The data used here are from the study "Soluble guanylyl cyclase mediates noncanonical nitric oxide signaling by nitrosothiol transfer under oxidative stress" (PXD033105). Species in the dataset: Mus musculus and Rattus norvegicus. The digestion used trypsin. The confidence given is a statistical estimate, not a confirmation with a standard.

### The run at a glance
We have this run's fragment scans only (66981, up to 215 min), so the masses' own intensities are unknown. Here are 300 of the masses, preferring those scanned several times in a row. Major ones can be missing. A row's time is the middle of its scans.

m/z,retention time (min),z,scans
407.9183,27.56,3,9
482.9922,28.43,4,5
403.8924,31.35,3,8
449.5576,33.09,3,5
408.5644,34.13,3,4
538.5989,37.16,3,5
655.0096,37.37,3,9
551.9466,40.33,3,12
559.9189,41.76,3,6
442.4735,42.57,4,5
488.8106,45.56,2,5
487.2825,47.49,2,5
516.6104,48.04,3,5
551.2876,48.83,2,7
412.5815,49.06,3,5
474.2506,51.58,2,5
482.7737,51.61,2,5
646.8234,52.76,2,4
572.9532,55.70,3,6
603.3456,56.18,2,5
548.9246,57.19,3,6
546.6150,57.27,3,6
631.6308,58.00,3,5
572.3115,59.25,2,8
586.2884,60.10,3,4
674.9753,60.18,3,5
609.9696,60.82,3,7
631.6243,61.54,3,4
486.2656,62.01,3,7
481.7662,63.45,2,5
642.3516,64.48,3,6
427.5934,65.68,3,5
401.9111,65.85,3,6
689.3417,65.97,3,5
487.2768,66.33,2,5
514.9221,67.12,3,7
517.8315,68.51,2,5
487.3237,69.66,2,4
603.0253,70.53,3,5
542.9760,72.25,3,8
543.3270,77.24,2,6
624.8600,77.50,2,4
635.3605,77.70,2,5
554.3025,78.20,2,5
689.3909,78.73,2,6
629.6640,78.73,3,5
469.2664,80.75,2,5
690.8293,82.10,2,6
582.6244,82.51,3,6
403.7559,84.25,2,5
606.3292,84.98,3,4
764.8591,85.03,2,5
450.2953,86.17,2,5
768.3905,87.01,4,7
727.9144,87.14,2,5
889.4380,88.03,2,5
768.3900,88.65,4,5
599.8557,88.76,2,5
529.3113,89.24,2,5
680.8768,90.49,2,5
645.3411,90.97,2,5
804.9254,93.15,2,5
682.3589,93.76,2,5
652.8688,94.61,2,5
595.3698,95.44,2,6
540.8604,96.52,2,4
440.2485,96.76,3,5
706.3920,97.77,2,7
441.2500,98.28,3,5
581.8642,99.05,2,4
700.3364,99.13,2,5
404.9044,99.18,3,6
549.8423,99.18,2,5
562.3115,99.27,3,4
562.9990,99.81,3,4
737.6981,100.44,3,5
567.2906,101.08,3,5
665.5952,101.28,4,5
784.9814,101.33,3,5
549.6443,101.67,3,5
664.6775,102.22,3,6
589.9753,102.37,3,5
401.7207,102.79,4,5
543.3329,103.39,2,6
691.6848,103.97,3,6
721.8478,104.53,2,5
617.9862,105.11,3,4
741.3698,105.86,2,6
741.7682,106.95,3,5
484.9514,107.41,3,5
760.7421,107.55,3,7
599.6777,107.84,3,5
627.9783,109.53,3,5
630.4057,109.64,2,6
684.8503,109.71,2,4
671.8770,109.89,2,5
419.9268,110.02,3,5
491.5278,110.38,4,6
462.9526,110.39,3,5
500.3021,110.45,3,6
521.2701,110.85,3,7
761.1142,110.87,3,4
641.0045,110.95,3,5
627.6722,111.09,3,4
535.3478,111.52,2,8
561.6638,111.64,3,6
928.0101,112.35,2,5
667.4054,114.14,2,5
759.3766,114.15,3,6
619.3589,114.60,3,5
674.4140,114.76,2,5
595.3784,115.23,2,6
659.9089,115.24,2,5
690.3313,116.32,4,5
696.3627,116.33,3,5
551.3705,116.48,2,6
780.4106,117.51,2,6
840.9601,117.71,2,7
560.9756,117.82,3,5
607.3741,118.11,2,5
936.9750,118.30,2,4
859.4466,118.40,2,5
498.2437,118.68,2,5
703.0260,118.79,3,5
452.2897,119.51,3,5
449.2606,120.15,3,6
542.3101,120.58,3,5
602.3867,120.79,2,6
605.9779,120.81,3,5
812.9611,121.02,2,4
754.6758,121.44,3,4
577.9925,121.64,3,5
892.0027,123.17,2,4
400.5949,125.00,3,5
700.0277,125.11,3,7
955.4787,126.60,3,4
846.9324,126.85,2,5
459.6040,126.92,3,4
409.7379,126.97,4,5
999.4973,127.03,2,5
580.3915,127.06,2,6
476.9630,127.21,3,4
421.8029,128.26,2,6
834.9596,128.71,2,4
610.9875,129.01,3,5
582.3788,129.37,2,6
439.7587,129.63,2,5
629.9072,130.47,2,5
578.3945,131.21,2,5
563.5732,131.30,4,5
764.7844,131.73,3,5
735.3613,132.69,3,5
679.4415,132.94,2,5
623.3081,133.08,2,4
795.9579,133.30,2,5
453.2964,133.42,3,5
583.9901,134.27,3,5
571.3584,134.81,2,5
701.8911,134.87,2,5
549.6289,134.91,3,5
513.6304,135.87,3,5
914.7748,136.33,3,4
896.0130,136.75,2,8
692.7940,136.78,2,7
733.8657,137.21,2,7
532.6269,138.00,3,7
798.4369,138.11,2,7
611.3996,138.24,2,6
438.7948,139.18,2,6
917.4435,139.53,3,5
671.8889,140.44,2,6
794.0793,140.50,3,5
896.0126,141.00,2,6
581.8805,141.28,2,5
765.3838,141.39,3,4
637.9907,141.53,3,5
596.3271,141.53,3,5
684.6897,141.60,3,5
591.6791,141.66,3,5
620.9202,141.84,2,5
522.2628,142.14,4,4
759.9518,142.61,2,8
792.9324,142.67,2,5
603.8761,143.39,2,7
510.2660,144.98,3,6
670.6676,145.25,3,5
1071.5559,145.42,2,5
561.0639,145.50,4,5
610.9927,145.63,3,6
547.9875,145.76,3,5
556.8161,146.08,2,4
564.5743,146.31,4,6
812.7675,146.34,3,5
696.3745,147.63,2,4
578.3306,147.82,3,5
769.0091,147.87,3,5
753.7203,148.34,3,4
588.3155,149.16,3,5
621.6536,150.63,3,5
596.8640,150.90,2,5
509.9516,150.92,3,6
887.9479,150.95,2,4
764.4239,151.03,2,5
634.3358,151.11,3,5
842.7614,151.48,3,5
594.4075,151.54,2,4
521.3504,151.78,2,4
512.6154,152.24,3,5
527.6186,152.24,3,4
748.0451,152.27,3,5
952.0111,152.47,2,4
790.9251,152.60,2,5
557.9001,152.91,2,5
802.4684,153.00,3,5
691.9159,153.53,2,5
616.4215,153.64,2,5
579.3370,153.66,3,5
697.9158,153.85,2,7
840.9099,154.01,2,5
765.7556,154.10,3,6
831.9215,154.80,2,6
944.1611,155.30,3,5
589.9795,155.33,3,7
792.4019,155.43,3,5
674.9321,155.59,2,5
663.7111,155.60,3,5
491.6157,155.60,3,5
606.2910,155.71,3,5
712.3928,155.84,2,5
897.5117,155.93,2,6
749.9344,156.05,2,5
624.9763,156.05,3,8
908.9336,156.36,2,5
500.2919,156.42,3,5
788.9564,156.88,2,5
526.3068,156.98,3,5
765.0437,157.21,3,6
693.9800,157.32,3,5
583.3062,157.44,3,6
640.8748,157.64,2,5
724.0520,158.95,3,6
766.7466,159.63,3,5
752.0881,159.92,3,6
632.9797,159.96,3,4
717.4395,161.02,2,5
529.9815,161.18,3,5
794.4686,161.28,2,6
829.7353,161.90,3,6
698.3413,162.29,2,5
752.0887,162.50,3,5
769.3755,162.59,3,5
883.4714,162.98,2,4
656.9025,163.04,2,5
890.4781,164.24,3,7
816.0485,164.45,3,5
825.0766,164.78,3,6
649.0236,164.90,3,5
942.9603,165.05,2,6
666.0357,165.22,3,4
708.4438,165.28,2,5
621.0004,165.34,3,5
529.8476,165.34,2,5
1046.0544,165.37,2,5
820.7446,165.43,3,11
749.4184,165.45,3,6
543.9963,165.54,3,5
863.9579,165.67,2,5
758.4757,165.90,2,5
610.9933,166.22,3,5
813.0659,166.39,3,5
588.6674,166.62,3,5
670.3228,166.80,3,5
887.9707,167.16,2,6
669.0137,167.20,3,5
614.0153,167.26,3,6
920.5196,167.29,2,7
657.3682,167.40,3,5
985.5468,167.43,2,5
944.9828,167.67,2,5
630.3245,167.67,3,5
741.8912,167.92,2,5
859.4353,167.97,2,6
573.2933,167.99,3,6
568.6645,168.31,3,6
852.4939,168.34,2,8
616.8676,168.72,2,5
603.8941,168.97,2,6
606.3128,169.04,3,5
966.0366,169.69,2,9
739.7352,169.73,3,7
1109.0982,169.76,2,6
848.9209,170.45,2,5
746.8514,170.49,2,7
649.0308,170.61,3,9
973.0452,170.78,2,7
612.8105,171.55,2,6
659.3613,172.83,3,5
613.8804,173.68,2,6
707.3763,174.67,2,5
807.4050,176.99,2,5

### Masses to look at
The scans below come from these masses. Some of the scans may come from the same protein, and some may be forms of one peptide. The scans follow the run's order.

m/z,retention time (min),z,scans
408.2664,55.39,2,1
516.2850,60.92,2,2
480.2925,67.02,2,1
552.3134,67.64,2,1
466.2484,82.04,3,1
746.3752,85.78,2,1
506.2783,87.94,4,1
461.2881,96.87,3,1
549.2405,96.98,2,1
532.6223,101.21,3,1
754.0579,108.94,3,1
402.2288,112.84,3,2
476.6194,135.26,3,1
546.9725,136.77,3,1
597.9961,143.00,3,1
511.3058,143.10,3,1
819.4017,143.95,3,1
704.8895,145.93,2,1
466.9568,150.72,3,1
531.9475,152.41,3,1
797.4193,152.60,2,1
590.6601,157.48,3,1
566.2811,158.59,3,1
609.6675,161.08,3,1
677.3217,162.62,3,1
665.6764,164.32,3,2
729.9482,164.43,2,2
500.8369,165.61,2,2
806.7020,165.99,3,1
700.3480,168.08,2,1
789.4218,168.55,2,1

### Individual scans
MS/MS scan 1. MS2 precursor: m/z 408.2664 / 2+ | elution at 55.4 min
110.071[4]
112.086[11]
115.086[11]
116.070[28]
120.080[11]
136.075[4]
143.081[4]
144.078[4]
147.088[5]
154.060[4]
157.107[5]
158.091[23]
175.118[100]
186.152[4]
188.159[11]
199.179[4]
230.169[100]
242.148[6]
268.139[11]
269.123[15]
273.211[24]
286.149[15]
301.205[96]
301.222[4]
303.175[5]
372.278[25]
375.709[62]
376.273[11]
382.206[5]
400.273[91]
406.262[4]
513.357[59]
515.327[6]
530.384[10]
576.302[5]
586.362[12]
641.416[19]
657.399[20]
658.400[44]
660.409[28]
Match: no peptide assigned

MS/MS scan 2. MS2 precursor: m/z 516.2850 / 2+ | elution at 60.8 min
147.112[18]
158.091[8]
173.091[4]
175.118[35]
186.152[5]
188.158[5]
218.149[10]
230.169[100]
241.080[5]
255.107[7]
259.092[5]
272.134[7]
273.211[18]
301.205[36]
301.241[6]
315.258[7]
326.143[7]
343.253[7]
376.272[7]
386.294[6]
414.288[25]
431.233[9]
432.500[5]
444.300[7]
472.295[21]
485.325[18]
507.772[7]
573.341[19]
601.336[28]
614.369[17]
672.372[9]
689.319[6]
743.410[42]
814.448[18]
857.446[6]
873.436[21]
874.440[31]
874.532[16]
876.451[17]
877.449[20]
Match: [+229.1629]-LEEAANR, moderate, 80%
Assignments: 158.091 = y1-NH3; 175.118 = y1; 230.169 = intact tag; 272.134 = y2-NH3; 315.258 = a1; 343.253 = b1; 431.233 = y4; 444.300 = a2; 472.295 = b2; 507.772 = parent-NH3++; 573.341 = a3; 601.336 = b3; 672.372 = b4; 689.319 = y6; 743.410 = b5; 857.446 = b6

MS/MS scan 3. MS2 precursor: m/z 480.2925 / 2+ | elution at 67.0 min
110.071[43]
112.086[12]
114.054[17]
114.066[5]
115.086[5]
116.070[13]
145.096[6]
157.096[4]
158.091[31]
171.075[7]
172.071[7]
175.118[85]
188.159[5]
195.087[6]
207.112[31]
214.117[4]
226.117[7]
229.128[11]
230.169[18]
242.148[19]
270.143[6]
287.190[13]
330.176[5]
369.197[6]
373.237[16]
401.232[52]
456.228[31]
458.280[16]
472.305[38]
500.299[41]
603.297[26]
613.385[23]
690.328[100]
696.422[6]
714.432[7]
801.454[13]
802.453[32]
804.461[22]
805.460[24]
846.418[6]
Match: [+229.1629]-GNVLTAR, very high, 99%
Assignments: 112.086 = imm R-NH3; 158.091 = y1-NH3; 175.118 = y1; 229.128 = y2-NH3; 230.169 = intact tag; 287.190 = b1; 330.176 = y3-NH3; 373.237 = a2; 401.232 = b2; 472.305 = a3; 500.299 = b3; 613.385 = b4; 696.422 = b5-H2O; 714.432 = b5

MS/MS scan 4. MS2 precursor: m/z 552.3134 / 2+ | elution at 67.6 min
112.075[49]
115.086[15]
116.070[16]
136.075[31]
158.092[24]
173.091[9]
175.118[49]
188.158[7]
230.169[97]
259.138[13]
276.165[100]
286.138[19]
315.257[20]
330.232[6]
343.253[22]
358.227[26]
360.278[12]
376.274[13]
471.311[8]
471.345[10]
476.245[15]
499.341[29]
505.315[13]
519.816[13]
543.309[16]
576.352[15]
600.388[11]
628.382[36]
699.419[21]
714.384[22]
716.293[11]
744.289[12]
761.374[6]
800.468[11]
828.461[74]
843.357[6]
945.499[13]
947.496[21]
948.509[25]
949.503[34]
Match: [+229.1629]-AVVEAETR, moderate, 75%
Assignments: 158.092 = y1-NH3; 175.118 = y1; 230.169 = intact tag; 259.138 = y2-NH3; 276.165 = y2; 471.345 = a3; 476.245 = y4; 499.341 = b3; 543.309 = parent-H2O++; 600.388 = a4; 628.382 = b4; 699.419 = b5; 800.468 = a6; 828.461 = b6

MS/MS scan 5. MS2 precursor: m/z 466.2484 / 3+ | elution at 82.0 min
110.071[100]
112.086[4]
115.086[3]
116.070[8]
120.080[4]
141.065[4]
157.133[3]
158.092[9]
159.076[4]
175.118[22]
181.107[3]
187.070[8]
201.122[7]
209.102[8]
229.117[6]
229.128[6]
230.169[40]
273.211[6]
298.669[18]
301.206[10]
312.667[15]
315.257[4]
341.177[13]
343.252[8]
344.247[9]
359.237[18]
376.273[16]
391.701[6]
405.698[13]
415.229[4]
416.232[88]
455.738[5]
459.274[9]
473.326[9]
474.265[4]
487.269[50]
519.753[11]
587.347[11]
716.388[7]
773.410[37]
Match: [+229.1629]-ADAHGELDLAR, very high, 99%
Assignments: 110.071 = imm H; 112.086 = imm R-NH3; 158.092 = y1-NH3; 159.076 = int DA-CO; 175.118 = y1; 181.107 = int AH-CO; 187.070 = int DA; 201.122 = int LD-CO; 209.102 = int AH; 229.117 = int LD; 229.128 = y2-NH3; 230.169 = intact tag; 273.211 = a1; 301.206 = b1; 312.667 = b4++; 341.177 = b5++; 359.237 = y3; 405.698 = b6++; 416.232 = b2; 455.738 = y8++; 459.274 = a3; 474.265 = y4; 487.269 = b3; 519.753 = b8++; 587.347 = y5; 716.388 = y6; 773.410 = y7

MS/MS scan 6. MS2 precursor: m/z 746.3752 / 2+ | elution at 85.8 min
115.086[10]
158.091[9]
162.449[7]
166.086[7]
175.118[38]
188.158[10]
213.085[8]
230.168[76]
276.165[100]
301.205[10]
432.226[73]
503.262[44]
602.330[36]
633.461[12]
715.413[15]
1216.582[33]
Match: [+229.1629]-SDAVISSPDDTR, very high, 99%
Assignments: 158.091 = y1-NH3; 175.118 = y1; 213.085 = int PD; 230.168 = intact tag; 276.165 = y2; 432.226 = b2; 503.262 = b3; 602.330 = b4; 715.413 = b5; 1216.582 = b10

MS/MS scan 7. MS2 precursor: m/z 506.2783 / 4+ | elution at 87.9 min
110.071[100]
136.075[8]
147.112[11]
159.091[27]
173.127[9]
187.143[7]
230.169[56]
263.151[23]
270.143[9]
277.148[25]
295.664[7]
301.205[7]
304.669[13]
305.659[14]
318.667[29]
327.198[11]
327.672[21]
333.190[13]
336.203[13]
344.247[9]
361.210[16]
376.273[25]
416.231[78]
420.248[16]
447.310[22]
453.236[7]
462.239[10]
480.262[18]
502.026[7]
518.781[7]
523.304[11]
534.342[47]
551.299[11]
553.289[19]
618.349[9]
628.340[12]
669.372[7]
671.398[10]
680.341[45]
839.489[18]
Match: [+229.1629]-ADHTLSSLEPAHSAK[+229.1629], very high, 99%
Assignments: 110.071 = imm H; 230.169 = intact tag; 277.148 = b3++; 301.205 = b1; 318.667 = b4-H2O++; 327.198 = y4-H2O++; 327.672 = b4++; 336.203 = y4++; 361.210 = y8+++; 376.273 = y1; 416.231 = b2; 420.248 = y6++; 447.310 = y2; 462.239 = b7-H2O++; 502.026 = parent-NH3++++; 518.781 = b8-H2O++; 534.342 = y3; 553.289 = b3; 628.340 = y10++; 671.398 = y4; 839.489 = y6

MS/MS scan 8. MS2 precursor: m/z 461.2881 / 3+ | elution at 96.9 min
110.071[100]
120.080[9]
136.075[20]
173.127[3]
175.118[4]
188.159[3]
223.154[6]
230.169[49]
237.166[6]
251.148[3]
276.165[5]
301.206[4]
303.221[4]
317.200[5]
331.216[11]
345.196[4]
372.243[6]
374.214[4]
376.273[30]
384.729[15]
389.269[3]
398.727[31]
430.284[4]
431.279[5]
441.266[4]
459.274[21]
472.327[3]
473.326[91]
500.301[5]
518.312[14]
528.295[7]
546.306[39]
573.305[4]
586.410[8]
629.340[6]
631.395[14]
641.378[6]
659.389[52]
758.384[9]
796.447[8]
Match: [+229.1629]-TQSLHLPK[+229.1629], very high, 99%
Assignments: 110.071 = imm H; 223.154 = int LH-CO; 230.169 = intact tag; 237.166 = y2++; 251.148 = int LH; 303.221 = a1; 331.216 = b1; 376.273 = y1; 398.727 = b5++; 431.279 = a2; 441.266 = b2-H2O; 459.274 = b2; 473.326 = y2; 518.312 = a3; 528.295 = b3-H2O; 546.306 = b3; 586.410 = y3; 631.395 = a4; 641.378 = b4-H2O; 659.389 = b4; 796.447 = b5

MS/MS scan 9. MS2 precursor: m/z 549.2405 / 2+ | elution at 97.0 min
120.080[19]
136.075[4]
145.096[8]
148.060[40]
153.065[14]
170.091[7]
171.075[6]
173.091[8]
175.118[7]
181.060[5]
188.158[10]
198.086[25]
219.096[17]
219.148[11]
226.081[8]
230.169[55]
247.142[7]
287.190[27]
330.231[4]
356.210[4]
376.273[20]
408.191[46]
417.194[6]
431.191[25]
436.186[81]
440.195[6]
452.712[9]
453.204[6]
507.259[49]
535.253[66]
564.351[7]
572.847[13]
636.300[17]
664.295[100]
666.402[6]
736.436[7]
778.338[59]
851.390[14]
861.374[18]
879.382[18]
Match: [+229.1629]-GC[+45.9877]VENTAE, very high, 99%
Assignments: 145.096 = int TA-CO; 148.060 = y1; 173.091 = int TA; 219.096 = y2; 230.169 = intact tag; 287.190 = b1; 408.191 = a2; 436.186 = b2; 507.259 = a3; 535.253 = b3; 636.300 = a4; 664.295 = b4; 778.338 = b5; 851.390 = a6; 861.374 = b6-H2O; 879.382 = b6

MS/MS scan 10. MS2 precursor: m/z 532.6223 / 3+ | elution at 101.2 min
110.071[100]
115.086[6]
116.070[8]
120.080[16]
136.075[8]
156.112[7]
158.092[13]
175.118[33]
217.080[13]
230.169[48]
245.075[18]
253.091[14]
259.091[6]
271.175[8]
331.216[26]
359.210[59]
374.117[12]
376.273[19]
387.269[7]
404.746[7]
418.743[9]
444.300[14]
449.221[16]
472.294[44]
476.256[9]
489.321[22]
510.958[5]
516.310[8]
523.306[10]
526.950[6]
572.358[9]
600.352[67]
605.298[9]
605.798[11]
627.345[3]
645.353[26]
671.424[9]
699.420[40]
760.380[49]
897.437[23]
Match: [+229.1629]-ELQVHDEEVLR, very high, 99%
Assignments: 110.071 = imm H; 158.092 = y1-NH3; 175.118 = y1; 217.080 = int DE-CO; 230.169 = intact tag; 245.075 = int DE; 253.091 = int HD; 259.091 = int EE; 271.175 = y2-NH3; 331.216 = a1; 359.210 = b1; 374.117 = int DEE; 387.269 = y3; 418.743 = b5++; 444.300 = a2; 449.221 = y7++; 472.294 = b2; 476.256 = b6++; 516.310 = y4; 526.950 = parent-NH3+++; 572.358 = a3; 600.352 = b3; 605.298 = b8++; 605.798 = b8++ iso1; 627.345 = y5-H2O; 645.353 = y5; 671.424 = a4; 699.420 = b4; 760.380 = y6; 897.437 = y7

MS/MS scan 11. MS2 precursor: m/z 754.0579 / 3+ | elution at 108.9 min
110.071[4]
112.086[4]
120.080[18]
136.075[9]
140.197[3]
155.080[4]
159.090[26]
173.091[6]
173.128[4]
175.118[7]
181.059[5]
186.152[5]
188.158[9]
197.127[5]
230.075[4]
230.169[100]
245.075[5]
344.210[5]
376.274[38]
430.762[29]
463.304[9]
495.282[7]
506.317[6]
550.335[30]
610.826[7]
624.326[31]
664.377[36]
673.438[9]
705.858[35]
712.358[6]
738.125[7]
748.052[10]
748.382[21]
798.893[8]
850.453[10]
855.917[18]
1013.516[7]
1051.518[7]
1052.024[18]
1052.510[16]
Match: [+229.1629]-TK[+229.1629]GDEEEYWNSSK[+229.1629], very high, 99%
Assignments: 136.075 = imm Y; 159.090 = imm W; 230.169 = intact tag; 245.075 = int DE; 376.274 = y1; 430.762 = b4++; 463.304 = y2; 495.282 = b5++; 550.335 = y3; 624.326 = b7++; 664.377 = y4; 705.858 = b8++; 748.052 = parent-H2O+++; 748.382 = parent-NH3+++; 798.893 = b9++; 850.453 = y5; 855.917 = b10++; 1013.516 = y6

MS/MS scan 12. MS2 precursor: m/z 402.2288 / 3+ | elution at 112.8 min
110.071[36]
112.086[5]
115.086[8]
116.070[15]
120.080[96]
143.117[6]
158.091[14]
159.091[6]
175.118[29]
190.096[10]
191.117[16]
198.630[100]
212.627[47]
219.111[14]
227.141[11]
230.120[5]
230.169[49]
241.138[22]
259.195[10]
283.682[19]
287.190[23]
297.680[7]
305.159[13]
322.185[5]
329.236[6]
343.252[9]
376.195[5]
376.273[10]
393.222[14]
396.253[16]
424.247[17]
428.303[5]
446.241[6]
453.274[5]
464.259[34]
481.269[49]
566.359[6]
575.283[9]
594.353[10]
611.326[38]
Match: [+229.1629]-GHGLFAAFR, very high, 99%
Assignments: 110.071 = imm H; 112.086 = imm R-NH3; 120.080 = imm F; 158.091 = y1-NH3; 175.118 = y1; 191.117 = int FA-CO; 212.627 = b2++; 219.111 = int FA; 230.169 = intact tag; 241.138 = b3++; 259.195 = a1; 287.190 = b1; 297.680 = b4++; 305.159 = y2-NH3; 322.185 = y2; 376.195 = y3-NH3; 393.222 = y3; 396.253 = a2; 424.247 = b2; 453.274 = a3; 464.259 = y4; 481.269 = b3; 566.359 = a4; 594.353 = b4; 611.326 = y5

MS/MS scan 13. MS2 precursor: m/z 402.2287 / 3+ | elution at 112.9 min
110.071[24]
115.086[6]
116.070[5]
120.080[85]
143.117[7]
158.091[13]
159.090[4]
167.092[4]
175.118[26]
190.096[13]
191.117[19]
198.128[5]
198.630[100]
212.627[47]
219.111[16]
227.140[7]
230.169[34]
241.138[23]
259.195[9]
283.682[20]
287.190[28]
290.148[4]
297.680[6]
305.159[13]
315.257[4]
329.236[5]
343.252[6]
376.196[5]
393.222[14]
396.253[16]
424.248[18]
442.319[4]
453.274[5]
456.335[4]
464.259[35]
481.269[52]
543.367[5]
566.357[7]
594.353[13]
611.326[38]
The same precursor as scan 12 and at about the same time. The peaks in common include that scan's b3, b3++, b4, b4++, y1, y3, y4 and y5.
Match: [+229.1629]-GHGLFAAFR, very high, 99%
Assignments: 110.071 = imm H; 120.080 = imm F; 158.091 = y1-NH3; 175.118 = y1; 191.117 = int FA-CO; 212.627 = b2++; 219.111 = int FA; 230.169 = intact tag; 241.138 = b3++; 259.195 = a1; 287.190 = b1; 290.148 = int FAA; 297.680 = b4++; 305.159 = y2-NH3; 376.196 = y3-NH3; 393.222 = y3; 396.253 = a2; 424.248 = b2; 453.274 = a3; 464.259 = y4; 481.269 = b3; 566.357 = a4; 594.353 = b4; 611.326 = y5

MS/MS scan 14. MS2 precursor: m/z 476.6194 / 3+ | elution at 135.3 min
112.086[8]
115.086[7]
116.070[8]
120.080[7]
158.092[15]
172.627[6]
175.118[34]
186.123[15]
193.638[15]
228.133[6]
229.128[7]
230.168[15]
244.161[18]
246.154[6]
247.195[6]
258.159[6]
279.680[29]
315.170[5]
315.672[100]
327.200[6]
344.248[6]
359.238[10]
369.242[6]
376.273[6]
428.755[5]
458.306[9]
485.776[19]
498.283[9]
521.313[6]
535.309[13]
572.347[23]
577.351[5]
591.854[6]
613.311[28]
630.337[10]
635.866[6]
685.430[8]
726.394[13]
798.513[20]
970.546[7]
Match: none found

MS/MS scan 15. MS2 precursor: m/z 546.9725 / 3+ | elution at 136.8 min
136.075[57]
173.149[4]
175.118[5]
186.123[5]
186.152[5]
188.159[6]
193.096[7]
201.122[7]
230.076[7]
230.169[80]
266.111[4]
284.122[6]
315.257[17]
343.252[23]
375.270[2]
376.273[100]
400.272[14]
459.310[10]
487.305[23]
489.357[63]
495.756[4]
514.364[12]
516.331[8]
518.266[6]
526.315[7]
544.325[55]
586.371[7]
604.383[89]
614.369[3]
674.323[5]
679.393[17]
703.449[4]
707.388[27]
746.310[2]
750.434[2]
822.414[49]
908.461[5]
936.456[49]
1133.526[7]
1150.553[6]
Match: [+229.1629]-IGSGYDNVDIK[+229.1629], very high, 99%
Assignments: 136.075 = imm Y; 230.076 = int DN; 230.169 = intact tag; 315.257 = a1; 343.252 = b1; 376.273 = y1; 400.272 = b2; 459.310 = a3; 487.305 = b3; 489.357 = y2; 516.331 = a4; 526.315 = b4-H2O; 544.325 = b4; 586.371 = y3-H2O; 604.383 = y3; 679.393 = a5; 703.449 = y4; 707.388 = b5; 822.414 = b6; 908.461 = a7; 936.456 = b7; 1133.526 = b9-NH3; 1150.553 = b9

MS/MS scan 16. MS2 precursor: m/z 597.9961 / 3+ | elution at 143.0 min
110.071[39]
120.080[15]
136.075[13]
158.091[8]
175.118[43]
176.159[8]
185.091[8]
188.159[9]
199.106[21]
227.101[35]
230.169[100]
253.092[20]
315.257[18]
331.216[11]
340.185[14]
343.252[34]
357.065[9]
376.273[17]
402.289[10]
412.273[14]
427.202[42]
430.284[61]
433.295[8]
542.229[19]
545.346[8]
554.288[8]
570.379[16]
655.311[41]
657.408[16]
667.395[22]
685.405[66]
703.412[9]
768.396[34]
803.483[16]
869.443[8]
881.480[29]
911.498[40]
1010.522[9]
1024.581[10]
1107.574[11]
Match: [+229.1629]-LSPASPELILDHDR, very high, 99%
Assignments: 110.071 = imm H; 158.091 = y1-NH3; 175.118 = y1; 185.091 = int SP; 199.106 = int PE-CO; 227.101 = int PE; 230.169 = intact tag; 253.092 = int DH; 315.257 = a1; 340.185 = int PEL; 343.252 = b1; 402.289 = a2; 412.273 = b2-H2O; 427.202 = y3; 430.284 = b2; 542.229 = y4; 554.288 = y9++; 655.311 = y5; 657.408 = a5; 667.395 = b5-H2O; 685.405 = b5; 768.396 = y6; 881.480 = y7; 911.498 = b7; 1010.522 = y8; 1024.581 = b8; 1107.574 = y9

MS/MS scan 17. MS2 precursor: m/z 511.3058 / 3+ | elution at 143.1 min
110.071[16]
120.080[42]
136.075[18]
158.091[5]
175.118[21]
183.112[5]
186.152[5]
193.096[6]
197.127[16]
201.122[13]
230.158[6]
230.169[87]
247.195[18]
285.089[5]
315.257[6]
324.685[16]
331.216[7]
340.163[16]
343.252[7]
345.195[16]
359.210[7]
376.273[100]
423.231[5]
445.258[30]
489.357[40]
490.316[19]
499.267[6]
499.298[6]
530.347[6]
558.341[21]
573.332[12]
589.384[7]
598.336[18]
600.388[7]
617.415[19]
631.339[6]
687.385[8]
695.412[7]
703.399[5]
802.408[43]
Match: [+229.1629]-TNIEDLQIK[+229.1629], very high, 99%
Assignments: 230.169 = intact tag; 331.216 = b1; 376.273 = y1; 445.258 = b2; 489.357 = y2; 530.347 = a3; 558.341 = b3; 600.388 = y3-NH3; 617.415 = y3; 687.385 = b4; 802.408 = b5

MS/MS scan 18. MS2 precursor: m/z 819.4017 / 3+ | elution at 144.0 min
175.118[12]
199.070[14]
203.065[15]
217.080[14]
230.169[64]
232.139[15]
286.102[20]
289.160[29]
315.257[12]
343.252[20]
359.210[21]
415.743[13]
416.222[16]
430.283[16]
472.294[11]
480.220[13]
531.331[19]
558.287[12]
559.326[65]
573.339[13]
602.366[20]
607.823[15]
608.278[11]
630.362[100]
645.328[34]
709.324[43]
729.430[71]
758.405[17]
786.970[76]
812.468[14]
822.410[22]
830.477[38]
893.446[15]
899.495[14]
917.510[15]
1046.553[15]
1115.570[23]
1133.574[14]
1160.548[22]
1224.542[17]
Match: [+229.1629]-LSEAVTSESVSDEAITQTM[+15.9949]GR, very high, 99%
Assignments: 175.118 = y1; 199.070 = int SE-H2O; 203.065 = int SD; 217.080 = int SE; 230.169 = intact tag; 232.139 = y2; 315.257 = a1; 343.252 = b1; 416.222 = y4-CH4SO; 430.283 = b2; 480.220 = y4; 531.331 = a3; 559.326 = b3; 602.366 = a4; 608.278 = y5; 630.362 = b4; 645.328 = y6-CH4SO; 709.324 = y6; 729.430 = b5; 812.468 = b6-H2O; 822.410 = y7; 830.477 = b6; 893.446 = y8; 899.495 = b7-H2O; 917.510 = b7; 1046.553 = b8; 1115.570 = b9-H2O; 1133.574 = b9; 1160.548 = y11-CH4SO; 1224.542 = y11

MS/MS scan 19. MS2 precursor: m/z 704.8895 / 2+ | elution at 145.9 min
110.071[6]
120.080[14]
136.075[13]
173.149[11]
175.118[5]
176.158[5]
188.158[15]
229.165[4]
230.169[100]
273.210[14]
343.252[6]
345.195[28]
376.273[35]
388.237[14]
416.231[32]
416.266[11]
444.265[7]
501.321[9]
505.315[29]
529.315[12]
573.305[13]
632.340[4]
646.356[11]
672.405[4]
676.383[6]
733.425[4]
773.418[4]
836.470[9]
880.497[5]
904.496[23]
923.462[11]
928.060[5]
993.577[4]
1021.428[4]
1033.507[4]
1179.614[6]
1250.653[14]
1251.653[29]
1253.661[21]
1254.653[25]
Match: [+229.1629]-DVESLMEK[+229.1629], very high, 99%
Assignments: 230.169 = intact tag; 345.195 = b1; 376.273 = y1; 416.266 = a2; 444.265 = b2; 505.315 = y2; 573.305 = b3; 773.418 = b5; 836.470 = y5; 1033.507 = b7

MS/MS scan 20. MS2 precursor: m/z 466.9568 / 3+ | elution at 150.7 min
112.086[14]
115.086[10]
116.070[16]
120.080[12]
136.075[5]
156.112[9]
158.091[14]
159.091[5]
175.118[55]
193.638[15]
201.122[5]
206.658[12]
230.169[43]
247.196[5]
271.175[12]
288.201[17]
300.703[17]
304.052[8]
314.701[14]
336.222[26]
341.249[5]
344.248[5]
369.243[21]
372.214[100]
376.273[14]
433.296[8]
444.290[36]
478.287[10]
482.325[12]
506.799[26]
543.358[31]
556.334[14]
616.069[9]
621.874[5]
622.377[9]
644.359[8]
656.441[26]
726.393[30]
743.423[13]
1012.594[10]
Match: unassigned

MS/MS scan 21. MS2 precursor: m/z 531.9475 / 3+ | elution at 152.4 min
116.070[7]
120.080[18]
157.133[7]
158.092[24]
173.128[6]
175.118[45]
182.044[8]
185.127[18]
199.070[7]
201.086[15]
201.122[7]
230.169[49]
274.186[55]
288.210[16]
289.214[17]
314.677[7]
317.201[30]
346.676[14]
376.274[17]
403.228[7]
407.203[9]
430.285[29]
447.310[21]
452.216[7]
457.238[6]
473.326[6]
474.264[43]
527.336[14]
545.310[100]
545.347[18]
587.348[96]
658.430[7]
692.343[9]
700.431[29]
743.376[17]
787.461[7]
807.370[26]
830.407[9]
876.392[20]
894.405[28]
Match: [+229.1629]-SLDM[+15.9949]DSIIAEVR, very high, 99%
Assignments: 157.133 = int IA-CO; 158.092 = y1-NH3; 173.128 = int SI-CO; 175.118 = y1; 185.127 = int IA; 201.086 = int AE; 201.122 = int SI; 230.169 = intact tag; 274.186 = y2; 317.201 = b1; 403.228 = y3; 430.285 = b2; 457.238 = y4-NH3; 474.264 = y4; 545.310 = b3; 587.348 = y5; 692.343 = b4; 700.431 = y6; 743.376 = b5-CH4SO; 787.461 = y7; 807.370 = b5; 830.407 = b6-CH4SO; 876.392 = b6-H2O; 894.405 = b6

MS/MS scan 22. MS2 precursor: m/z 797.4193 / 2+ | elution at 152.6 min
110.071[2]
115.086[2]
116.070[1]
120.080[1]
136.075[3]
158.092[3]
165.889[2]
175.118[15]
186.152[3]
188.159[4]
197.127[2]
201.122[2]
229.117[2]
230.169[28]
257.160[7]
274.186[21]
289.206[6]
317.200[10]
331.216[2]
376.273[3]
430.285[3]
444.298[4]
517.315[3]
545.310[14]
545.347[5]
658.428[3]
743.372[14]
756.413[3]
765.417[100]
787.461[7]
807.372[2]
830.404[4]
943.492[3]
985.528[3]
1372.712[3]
Same neutral mass as scan 21, at another charge and at about the same time. The peaks in common include that scan's b1, b2, b3, b5, y1, y2 and y7.
Match: [+229.1629]-SLDM[+15.9949]DSIIAEVR, very high, 99%
Assignments: 158.092 = y1-NH3; 175.118 = y1; 230.169 = intact tag; 257.160 = y2-NH3; 274.186 = y2; 289.206 = a1; 317.200 = b1; 430.285 = b2; 517.315 = a3; 545.310 = b3; 743.372 = b5-CH4SO; 765.417 = parent-CH4SO++; 787.461 = y7; 807.372 = b5; 830.404 = b6-CH4SO; 943.492 = b7-CH4SO; 985.528 = y9-CH4SO

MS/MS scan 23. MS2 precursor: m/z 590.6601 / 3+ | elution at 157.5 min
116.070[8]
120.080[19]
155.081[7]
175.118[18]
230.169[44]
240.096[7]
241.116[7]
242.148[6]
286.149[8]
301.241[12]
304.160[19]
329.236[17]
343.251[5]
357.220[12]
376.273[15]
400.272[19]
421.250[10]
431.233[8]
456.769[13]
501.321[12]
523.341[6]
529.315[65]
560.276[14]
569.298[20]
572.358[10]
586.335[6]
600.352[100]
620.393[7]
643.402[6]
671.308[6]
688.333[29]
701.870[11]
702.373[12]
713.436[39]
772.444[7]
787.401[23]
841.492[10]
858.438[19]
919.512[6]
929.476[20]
Match: [+229.1629]-VAEAIQAAVQEQQR, very high, 99%
Assignments: 175.118 = y1; 230.169 = intact tag; 242.148 = int IQ; 286.149 = y2-NH3; 301.241 = a1; 329.236 = b1; 400.272 = b2; 431.233 = y3; 501.321 = a3; 529.315 = b3; 560.276 = y4; 572.358 = a4; 600.352 = b4; 671.308 = y5-NH3; 688.333 = y5; 713.436 = b5; 787.401 = y6; 841.492 = b6; 858.438 = y7; 929.476 = y8

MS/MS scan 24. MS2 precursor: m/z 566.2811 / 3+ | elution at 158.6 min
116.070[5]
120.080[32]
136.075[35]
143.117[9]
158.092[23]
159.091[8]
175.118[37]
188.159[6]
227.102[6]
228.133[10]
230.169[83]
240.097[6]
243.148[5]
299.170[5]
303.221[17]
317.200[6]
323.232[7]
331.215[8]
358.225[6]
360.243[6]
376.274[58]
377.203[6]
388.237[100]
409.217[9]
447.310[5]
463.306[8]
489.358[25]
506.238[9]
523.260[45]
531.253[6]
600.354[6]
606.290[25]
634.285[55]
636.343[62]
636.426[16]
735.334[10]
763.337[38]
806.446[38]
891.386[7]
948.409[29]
Match: [+229.1629]-TGPC[+45.9877]EQGLLNAYR, very high, 99%
Assignments: 136.075 = imm Y; 158.092 = y1-NH3; 175.118 = y1; 228.133 = int LN; 230.169 = intact tag; 299.170 = int QGL; 303.221 = a1; 331.215 = b1; 360.243 = a2; 388.237 = b2; 409.217 = y3; 523.260 = y4; 606.290 = a4; 634.285 = b4; 636.343 = y5; 806.446 = y7; 891.386 = b6; 948.409 = b7

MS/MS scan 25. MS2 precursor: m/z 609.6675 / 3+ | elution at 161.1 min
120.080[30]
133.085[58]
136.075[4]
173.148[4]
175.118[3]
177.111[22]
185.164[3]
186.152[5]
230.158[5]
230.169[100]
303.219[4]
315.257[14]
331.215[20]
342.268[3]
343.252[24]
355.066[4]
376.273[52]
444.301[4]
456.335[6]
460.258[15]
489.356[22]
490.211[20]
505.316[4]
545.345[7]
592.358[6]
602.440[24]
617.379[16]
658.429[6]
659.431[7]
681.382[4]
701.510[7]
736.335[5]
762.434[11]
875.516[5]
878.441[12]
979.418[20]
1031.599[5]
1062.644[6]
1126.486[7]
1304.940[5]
Match: [+229.1629]-TEM[+15.9949]ENEFVLIK[+229.1629], very high, 99%
Assignments: 120.080 = imm F; 230.169 = intact tag; 303.219 = a1; 331.215 = b1; 376.273 = y1; 460.258 = b2; 489.356 = y2; 602.440 = y3; 701.510 = y4; 736.335 = b4; 979.418 = b6; 1126.486 = b7

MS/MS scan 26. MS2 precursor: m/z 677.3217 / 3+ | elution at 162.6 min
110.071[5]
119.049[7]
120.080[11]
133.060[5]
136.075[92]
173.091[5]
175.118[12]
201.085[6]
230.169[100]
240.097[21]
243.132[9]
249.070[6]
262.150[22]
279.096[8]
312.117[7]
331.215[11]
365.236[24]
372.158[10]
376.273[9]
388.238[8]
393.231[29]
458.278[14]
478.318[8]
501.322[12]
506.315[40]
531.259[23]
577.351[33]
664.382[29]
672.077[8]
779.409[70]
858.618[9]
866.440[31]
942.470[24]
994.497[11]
Match: [+229.1629]-YLASSDQTAEQEAM[+15.9949]QL, moderate, 80%
Assignments: 136.075 = imm Y; 173.091 = int TA; 201.085 = int AE; 230.169 = intact tag; 243.132 = y2-NH3; 365.236 = a1; 393.231 = b1; 478.318 = a2; 506.315 = b2; 577.351 = b3; 664.382 = b4; 866.440 = b6; 994.497 = b7

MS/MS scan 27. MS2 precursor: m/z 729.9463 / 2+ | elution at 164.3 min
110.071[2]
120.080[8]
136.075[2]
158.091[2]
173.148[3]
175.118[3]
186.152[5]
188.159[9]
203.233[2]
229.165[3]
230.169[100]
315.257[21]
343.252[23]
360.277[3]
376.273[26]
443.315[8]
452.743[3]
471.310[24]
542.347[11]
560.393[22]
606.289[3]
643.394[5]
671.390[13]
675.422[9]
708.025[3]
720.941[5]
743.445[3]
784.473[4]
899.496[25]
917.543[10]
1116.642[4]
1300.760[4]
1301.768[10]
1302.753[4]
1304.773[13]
Match: [+229.1629]-LQAEIDALK[+229.1629], very high, 99%
Assignments: 230.169 = intact tag; 315.257 = a1; 343.252 = b1; 376.273 = y1; 443.315 = a2; 471.310 = b2; 542.347 = b3; 560.393 = y3; 643.394 = a4; 671.390 = b4; 675.422 = y4; 720.941 = parent-H2O++; 784.473 = b5; 899.496 = b6; 917.543 = y6; 1116.642 = y8

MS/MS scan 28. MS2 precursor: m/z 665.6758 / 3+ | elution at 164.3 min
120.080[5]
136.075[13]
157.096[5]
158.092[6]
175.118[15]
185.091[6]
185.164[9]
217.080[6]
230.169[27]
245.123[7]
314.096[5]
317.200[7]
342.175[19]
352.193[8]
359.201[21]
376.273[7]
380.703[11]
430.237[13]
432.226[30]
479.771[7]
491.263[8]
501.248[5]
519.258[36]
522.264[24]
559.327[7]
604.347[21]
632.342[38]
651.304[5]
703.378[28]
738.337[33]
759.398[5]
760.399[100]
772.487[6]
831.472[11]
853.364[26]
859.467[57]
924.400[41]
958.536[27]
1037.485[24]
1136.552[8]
Match: [+229.1629]-SDSLAGVVIADSEYPSR, very high, 99%
Assignments: 136.075 = imm Y; 157.096 = int GV; 158.092 = y1-NH3; 175.118 = y1; 185.091 = int PS; 217.080 = int SE; 230.169 = intact tag; 245.123 = y2-NH3; 317.200 = b1; 342.175 = y3-NH3; 359.201 = y3; 432.226 = b2; 491.263 = a3; 501.248 = b3-H2O; 519.258 = b3; 522.264 = y4; 604.347 = a4; 632.342 = b4; 651.304 = y5; 703.378 = b5; 738.337 = y6; 760.399 = b6; 831.472 = a7; 853.364 = y7; 859.467 = b7; 924.400 = y8; 958.536 = b8; 1037.485 = y9; 1136.552 = y10

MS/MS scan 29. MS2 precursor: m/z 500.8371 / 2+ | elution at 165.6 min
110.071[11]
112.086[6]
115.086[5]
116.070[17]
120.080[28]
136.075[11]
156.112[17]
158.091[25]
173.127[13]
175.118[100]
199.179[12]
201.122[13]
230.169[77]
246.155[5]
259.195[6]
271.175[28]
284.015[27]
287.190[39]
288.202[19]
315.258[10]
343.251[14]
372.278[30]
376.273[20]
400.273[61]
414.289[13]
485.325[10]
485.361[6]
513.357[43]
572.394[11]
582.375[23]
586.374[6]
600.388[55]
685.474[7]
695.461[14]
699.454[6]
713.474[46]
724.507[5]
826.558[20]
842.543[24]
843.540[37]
Match: not identified

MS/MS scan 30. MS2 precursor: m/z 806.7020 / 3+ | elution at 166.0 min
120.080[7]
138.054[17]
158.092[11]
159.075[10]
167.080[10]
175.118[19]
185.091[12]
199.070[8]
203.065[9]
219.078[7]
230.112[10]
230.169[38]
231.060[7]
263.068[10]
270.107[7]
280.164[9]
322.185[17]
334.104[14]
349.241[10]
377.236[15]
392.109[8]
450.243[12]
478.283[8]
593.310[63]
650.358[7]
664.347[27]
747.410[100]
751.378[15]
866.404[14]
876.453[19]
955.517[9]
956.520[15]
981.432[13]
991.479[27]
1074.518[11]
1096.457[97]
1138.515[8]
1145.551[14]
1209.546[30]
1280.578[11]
Match: [+229.1629]-FTDASDDDIAM[+15.9949]DEPSLQFR, very high, 99%
Assignments: 120.080 = imm F; 158.092 = y1-NH3; 159.075 = int AS; 167.080 = int PS-H2O; 175.118 = y1; 185.091 = int PS; 203.065 = int SD; 219.078 = int AM[+15.9949]; 230.169 = intact tag; 231.060 = int DD; 263.068 = int M[+15.9949]D; 322.185 = y2; 334.104 = int AM[+15.9949]D; 349.241 = a1; 377.236 = b1; 392.109 = int M[+15.9949]DE; 450.243 = y3; 478.283 = b2; 593.310 = b3; 650.358 = y5; 664.347 = b4; 747.410 = y6; 751.378 = b5; 866.404 = b6; 876.453 = y7; 981.432 = b7; 991.479 = y8; 1074.518 = y9-CH4SO; 1096.457 = b8; 1138.515 = y9; 1145.551 = y10-CH4SO; 1209.546 = b9; 1280.578 = b10

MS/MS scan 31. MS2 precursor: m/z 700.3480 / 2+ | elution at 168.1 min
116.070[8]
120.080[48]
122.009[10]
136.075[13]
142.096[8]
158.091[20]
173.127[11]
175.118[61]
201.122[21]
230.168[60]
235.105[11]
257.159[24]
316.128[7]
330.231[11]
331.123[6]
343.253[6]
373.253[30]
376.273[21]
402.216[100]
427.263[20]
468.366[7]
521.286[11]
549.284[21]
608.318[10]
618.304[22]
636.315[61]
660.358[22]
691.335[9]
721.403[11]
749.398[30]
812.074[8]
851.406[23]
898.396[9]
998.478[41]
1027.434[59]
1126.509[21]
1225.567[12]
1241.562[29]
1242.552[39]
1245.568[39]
Match: [+229.1629]-GDFSLC[+45.9877]EVVR, very high, 99%
Assignments: 120.080 = imm F; 158.091 = y1-NH3; 173.127 = int SL-CO; 175.118 = y1; 201.122 = int SL; 230.168 = intact tag; 235.105 = int FS; 257.159 = y2-NH3; 373.253 = y3; 402.216 = b2; 521.286 = a3; 549.284 = b3; 608.318 = a4; 618.304 = b4-H2O; 636.315 = b4; 691.335 = parent-H2O++; 721.403 = a5; 749.398 = b5; 851.406 = y7; 898.396 = b6; 998.478 = y8; 1027.434 = b7; 1126.509 = b8; 1225.567 = b9

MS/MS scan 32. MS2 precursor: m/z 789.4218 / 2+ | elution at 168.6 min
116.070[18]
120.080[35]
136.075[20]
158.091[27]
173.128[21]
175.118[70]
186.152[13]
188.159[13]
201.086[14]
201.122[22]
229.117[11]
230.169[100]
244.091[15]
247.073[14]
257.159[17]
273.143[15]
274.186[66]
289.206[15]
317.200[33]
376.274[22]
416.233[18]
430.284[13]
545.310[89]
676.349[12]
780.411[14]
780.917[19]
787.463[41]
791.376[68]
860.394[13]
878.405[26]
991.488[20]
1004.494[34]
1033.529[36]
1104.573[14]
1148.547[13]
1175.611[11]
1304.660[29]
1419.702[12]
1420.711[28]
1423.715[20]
Relative to scan 21, this peptide measures about 15.99 Da lighter. Shared peaks include that scan's b1, b2, b3, y1, y2 and y7. Moved by the same mass: scan 21's b4 to 676.349, b5 to 791.376, b6 to 878.405.
Match: [+229.1629]-SLDMDSIIAEVR, very high, 99%
Assignments: 158.091 = y1-NH3; 173.128 = int SI-CO; 175.118 = y1; 201.086 = int AE; 201.122 = int SI; 229.117 = int LD; 230.169 = intact tag; 247.073 = int DM; 257.159 = y2-NH3; 274.186 = y2; 289.206 = a1; 317.200 = b1; 430.284 = b2; 545.310 = b3; 676.349 = b4; 780.411 = parent-H2O++; 780.917 = parent-H2O++ iso1; 787.463 = y7; 791.376 = b5; 860.394 = b6-H2O; 878.405 = b6; 991.488 = b7; 1033.529 = y9; 1104.573 = b8; 1148.547 = y10; 1175.611 = b9; 1304.660 = b10

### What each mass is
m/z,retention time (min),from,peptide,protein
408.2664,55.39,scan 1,not assigned,-
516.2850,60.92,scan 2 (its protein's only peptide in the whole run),[+229.1629]-LEEAANR (uncertain),"Tbcc, if the peptide is right (rests on one peptide)"
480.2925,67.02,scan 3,[+229.1629]-GNVLTAR,Frmd8
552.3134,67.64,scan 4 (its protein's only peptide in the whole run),[+229.1629]-AVVEAETR (uncertain),"Ube3d, if the peptide is right (rests on one peptide)"
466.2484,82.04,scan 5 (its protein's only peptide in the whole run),[+229.1629]-ADAHGELDLAR,Acot1 (rests on one peptide)
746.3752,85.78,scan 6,[+229.1629]-SDAVISSPDDTR,Ccdc91
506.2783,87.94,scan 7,[+229.1629]-ADHTLSSLEPAHSAK[+229.1629],Brox
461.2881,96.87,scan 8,[+229.1629]-TQSLHLPK[+229.1629],Thnsl2
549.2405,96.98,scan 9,[+229.1629]-GC[+45.9877]VENTAE,Thnsl2
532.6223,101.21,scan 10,[+229.1629]-ELQVHDEEVLR,Frmd8
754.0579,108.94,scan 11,[+229.1629]-TK[+229.1629]GDEEEYWNSSK[+229.1629],Vipas39
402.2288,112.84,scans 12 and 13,[+229.1629]-GHGLFAAFR,Frmd8
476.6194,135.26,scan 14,not assigned,-
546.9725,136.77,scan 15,[+229.1629]-IGSGYDNVDIK[+229.1629],Ctbp2
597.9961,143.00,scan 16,[+229.1629]-LSPASPELILDHDR,Ccdc91
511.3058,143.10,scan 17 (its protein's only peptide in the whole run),[+229.1629]-TNIEDLQIK[+229.1629],Rsbn1l (rests on one peptide)
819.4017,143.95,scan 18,[+229.1629]-LSEAVTSESVSDEAITQTM[+15.9949]GR,Thnsl2
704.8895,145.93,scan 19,[+229.1629]-DVESLMEK[+229.1629],Ccdc91
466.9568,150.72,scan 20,not assigned,-
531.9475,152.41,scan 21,[+229.1629]-SLDM[+15.9949]DSIIAEVR,Krt8 (or a close relative)
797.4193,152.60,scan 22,[+229.1629]-SLDM[+15.9949]DSIIAEVR,Krt8 (or a close relative)
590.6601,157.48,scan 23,[+229.1629]-VAEAIQAAVQEQQR,Ccdc91
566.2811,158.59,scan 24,[+229.1629]-TGPC[+45.9877]EQGLLNAYR,Frmd8
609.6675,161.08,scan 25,[+229.1629]-TEM[+15.9949]ENEFVLIK[+229.1629],Krt8 (or a close relative)
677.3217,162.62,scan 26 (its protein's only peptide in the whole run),[+229.1629]-YLASSDQTAEQEAM[+15.9949]QL (uncertain),"Gpn2, if the peptide is right (rests on one peptide)"
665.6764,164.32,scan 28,[+229.1629]-SDSLAGVVIADSEYPSR,Ykt6
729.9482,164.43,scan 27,[+229.1629]-LQAEIDALK[+229.1629],Krt8 (or a close relative)
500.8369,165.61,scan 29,not assigned,-
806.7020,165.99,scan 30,[+229.1629]-FTDASDDDIAM[+15.9949]DEPSLQFR,Frmd8
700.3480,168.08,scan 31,[+229.1629]-GDFSLC[+45.9877]EVVR,Thnsl2
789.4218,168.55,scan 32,[+229.1629]-SLDMDSIIAEVR,Krt8 (or a close relative)

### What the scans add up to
- Scans 3, 10, 12, 13, 24 and 30: 5 peptides of FERM domain-containing protein 8 (Frmd8, Q5U2R3, Rattus norvegicus). These scans cover residues 108-126, 136-146, 154-160, 209-217 and 223-235 of its 466 residues.
- Scans 6, 16, 19 and 23: 4 peptides of Coiled-coil domain-containing protein 91 (Ccdc91, Q6AY97, Rattus norvegicus). These scans cover residues 42-55, 65-76, 159-166 and 352-365 of its 442 residues.
- Scans 8, 9, 18 and 31: 4 peptides of Threonine synthase-like 2 (Thnsl2, Q5M7T9, Rattus norvegicus). These scans cover residues 298-307, 347-354, 360-380 and 478-485 of its 485 residues.
- Scans 21, 22, 25, 27 and 32: 3 peptides of Keratin, type II cytoskeletal 8 (Krt8, Q10758, Rattus norvegicus). These scans cover residues 187-197, 253-264 and 317-325 of its 483 residues.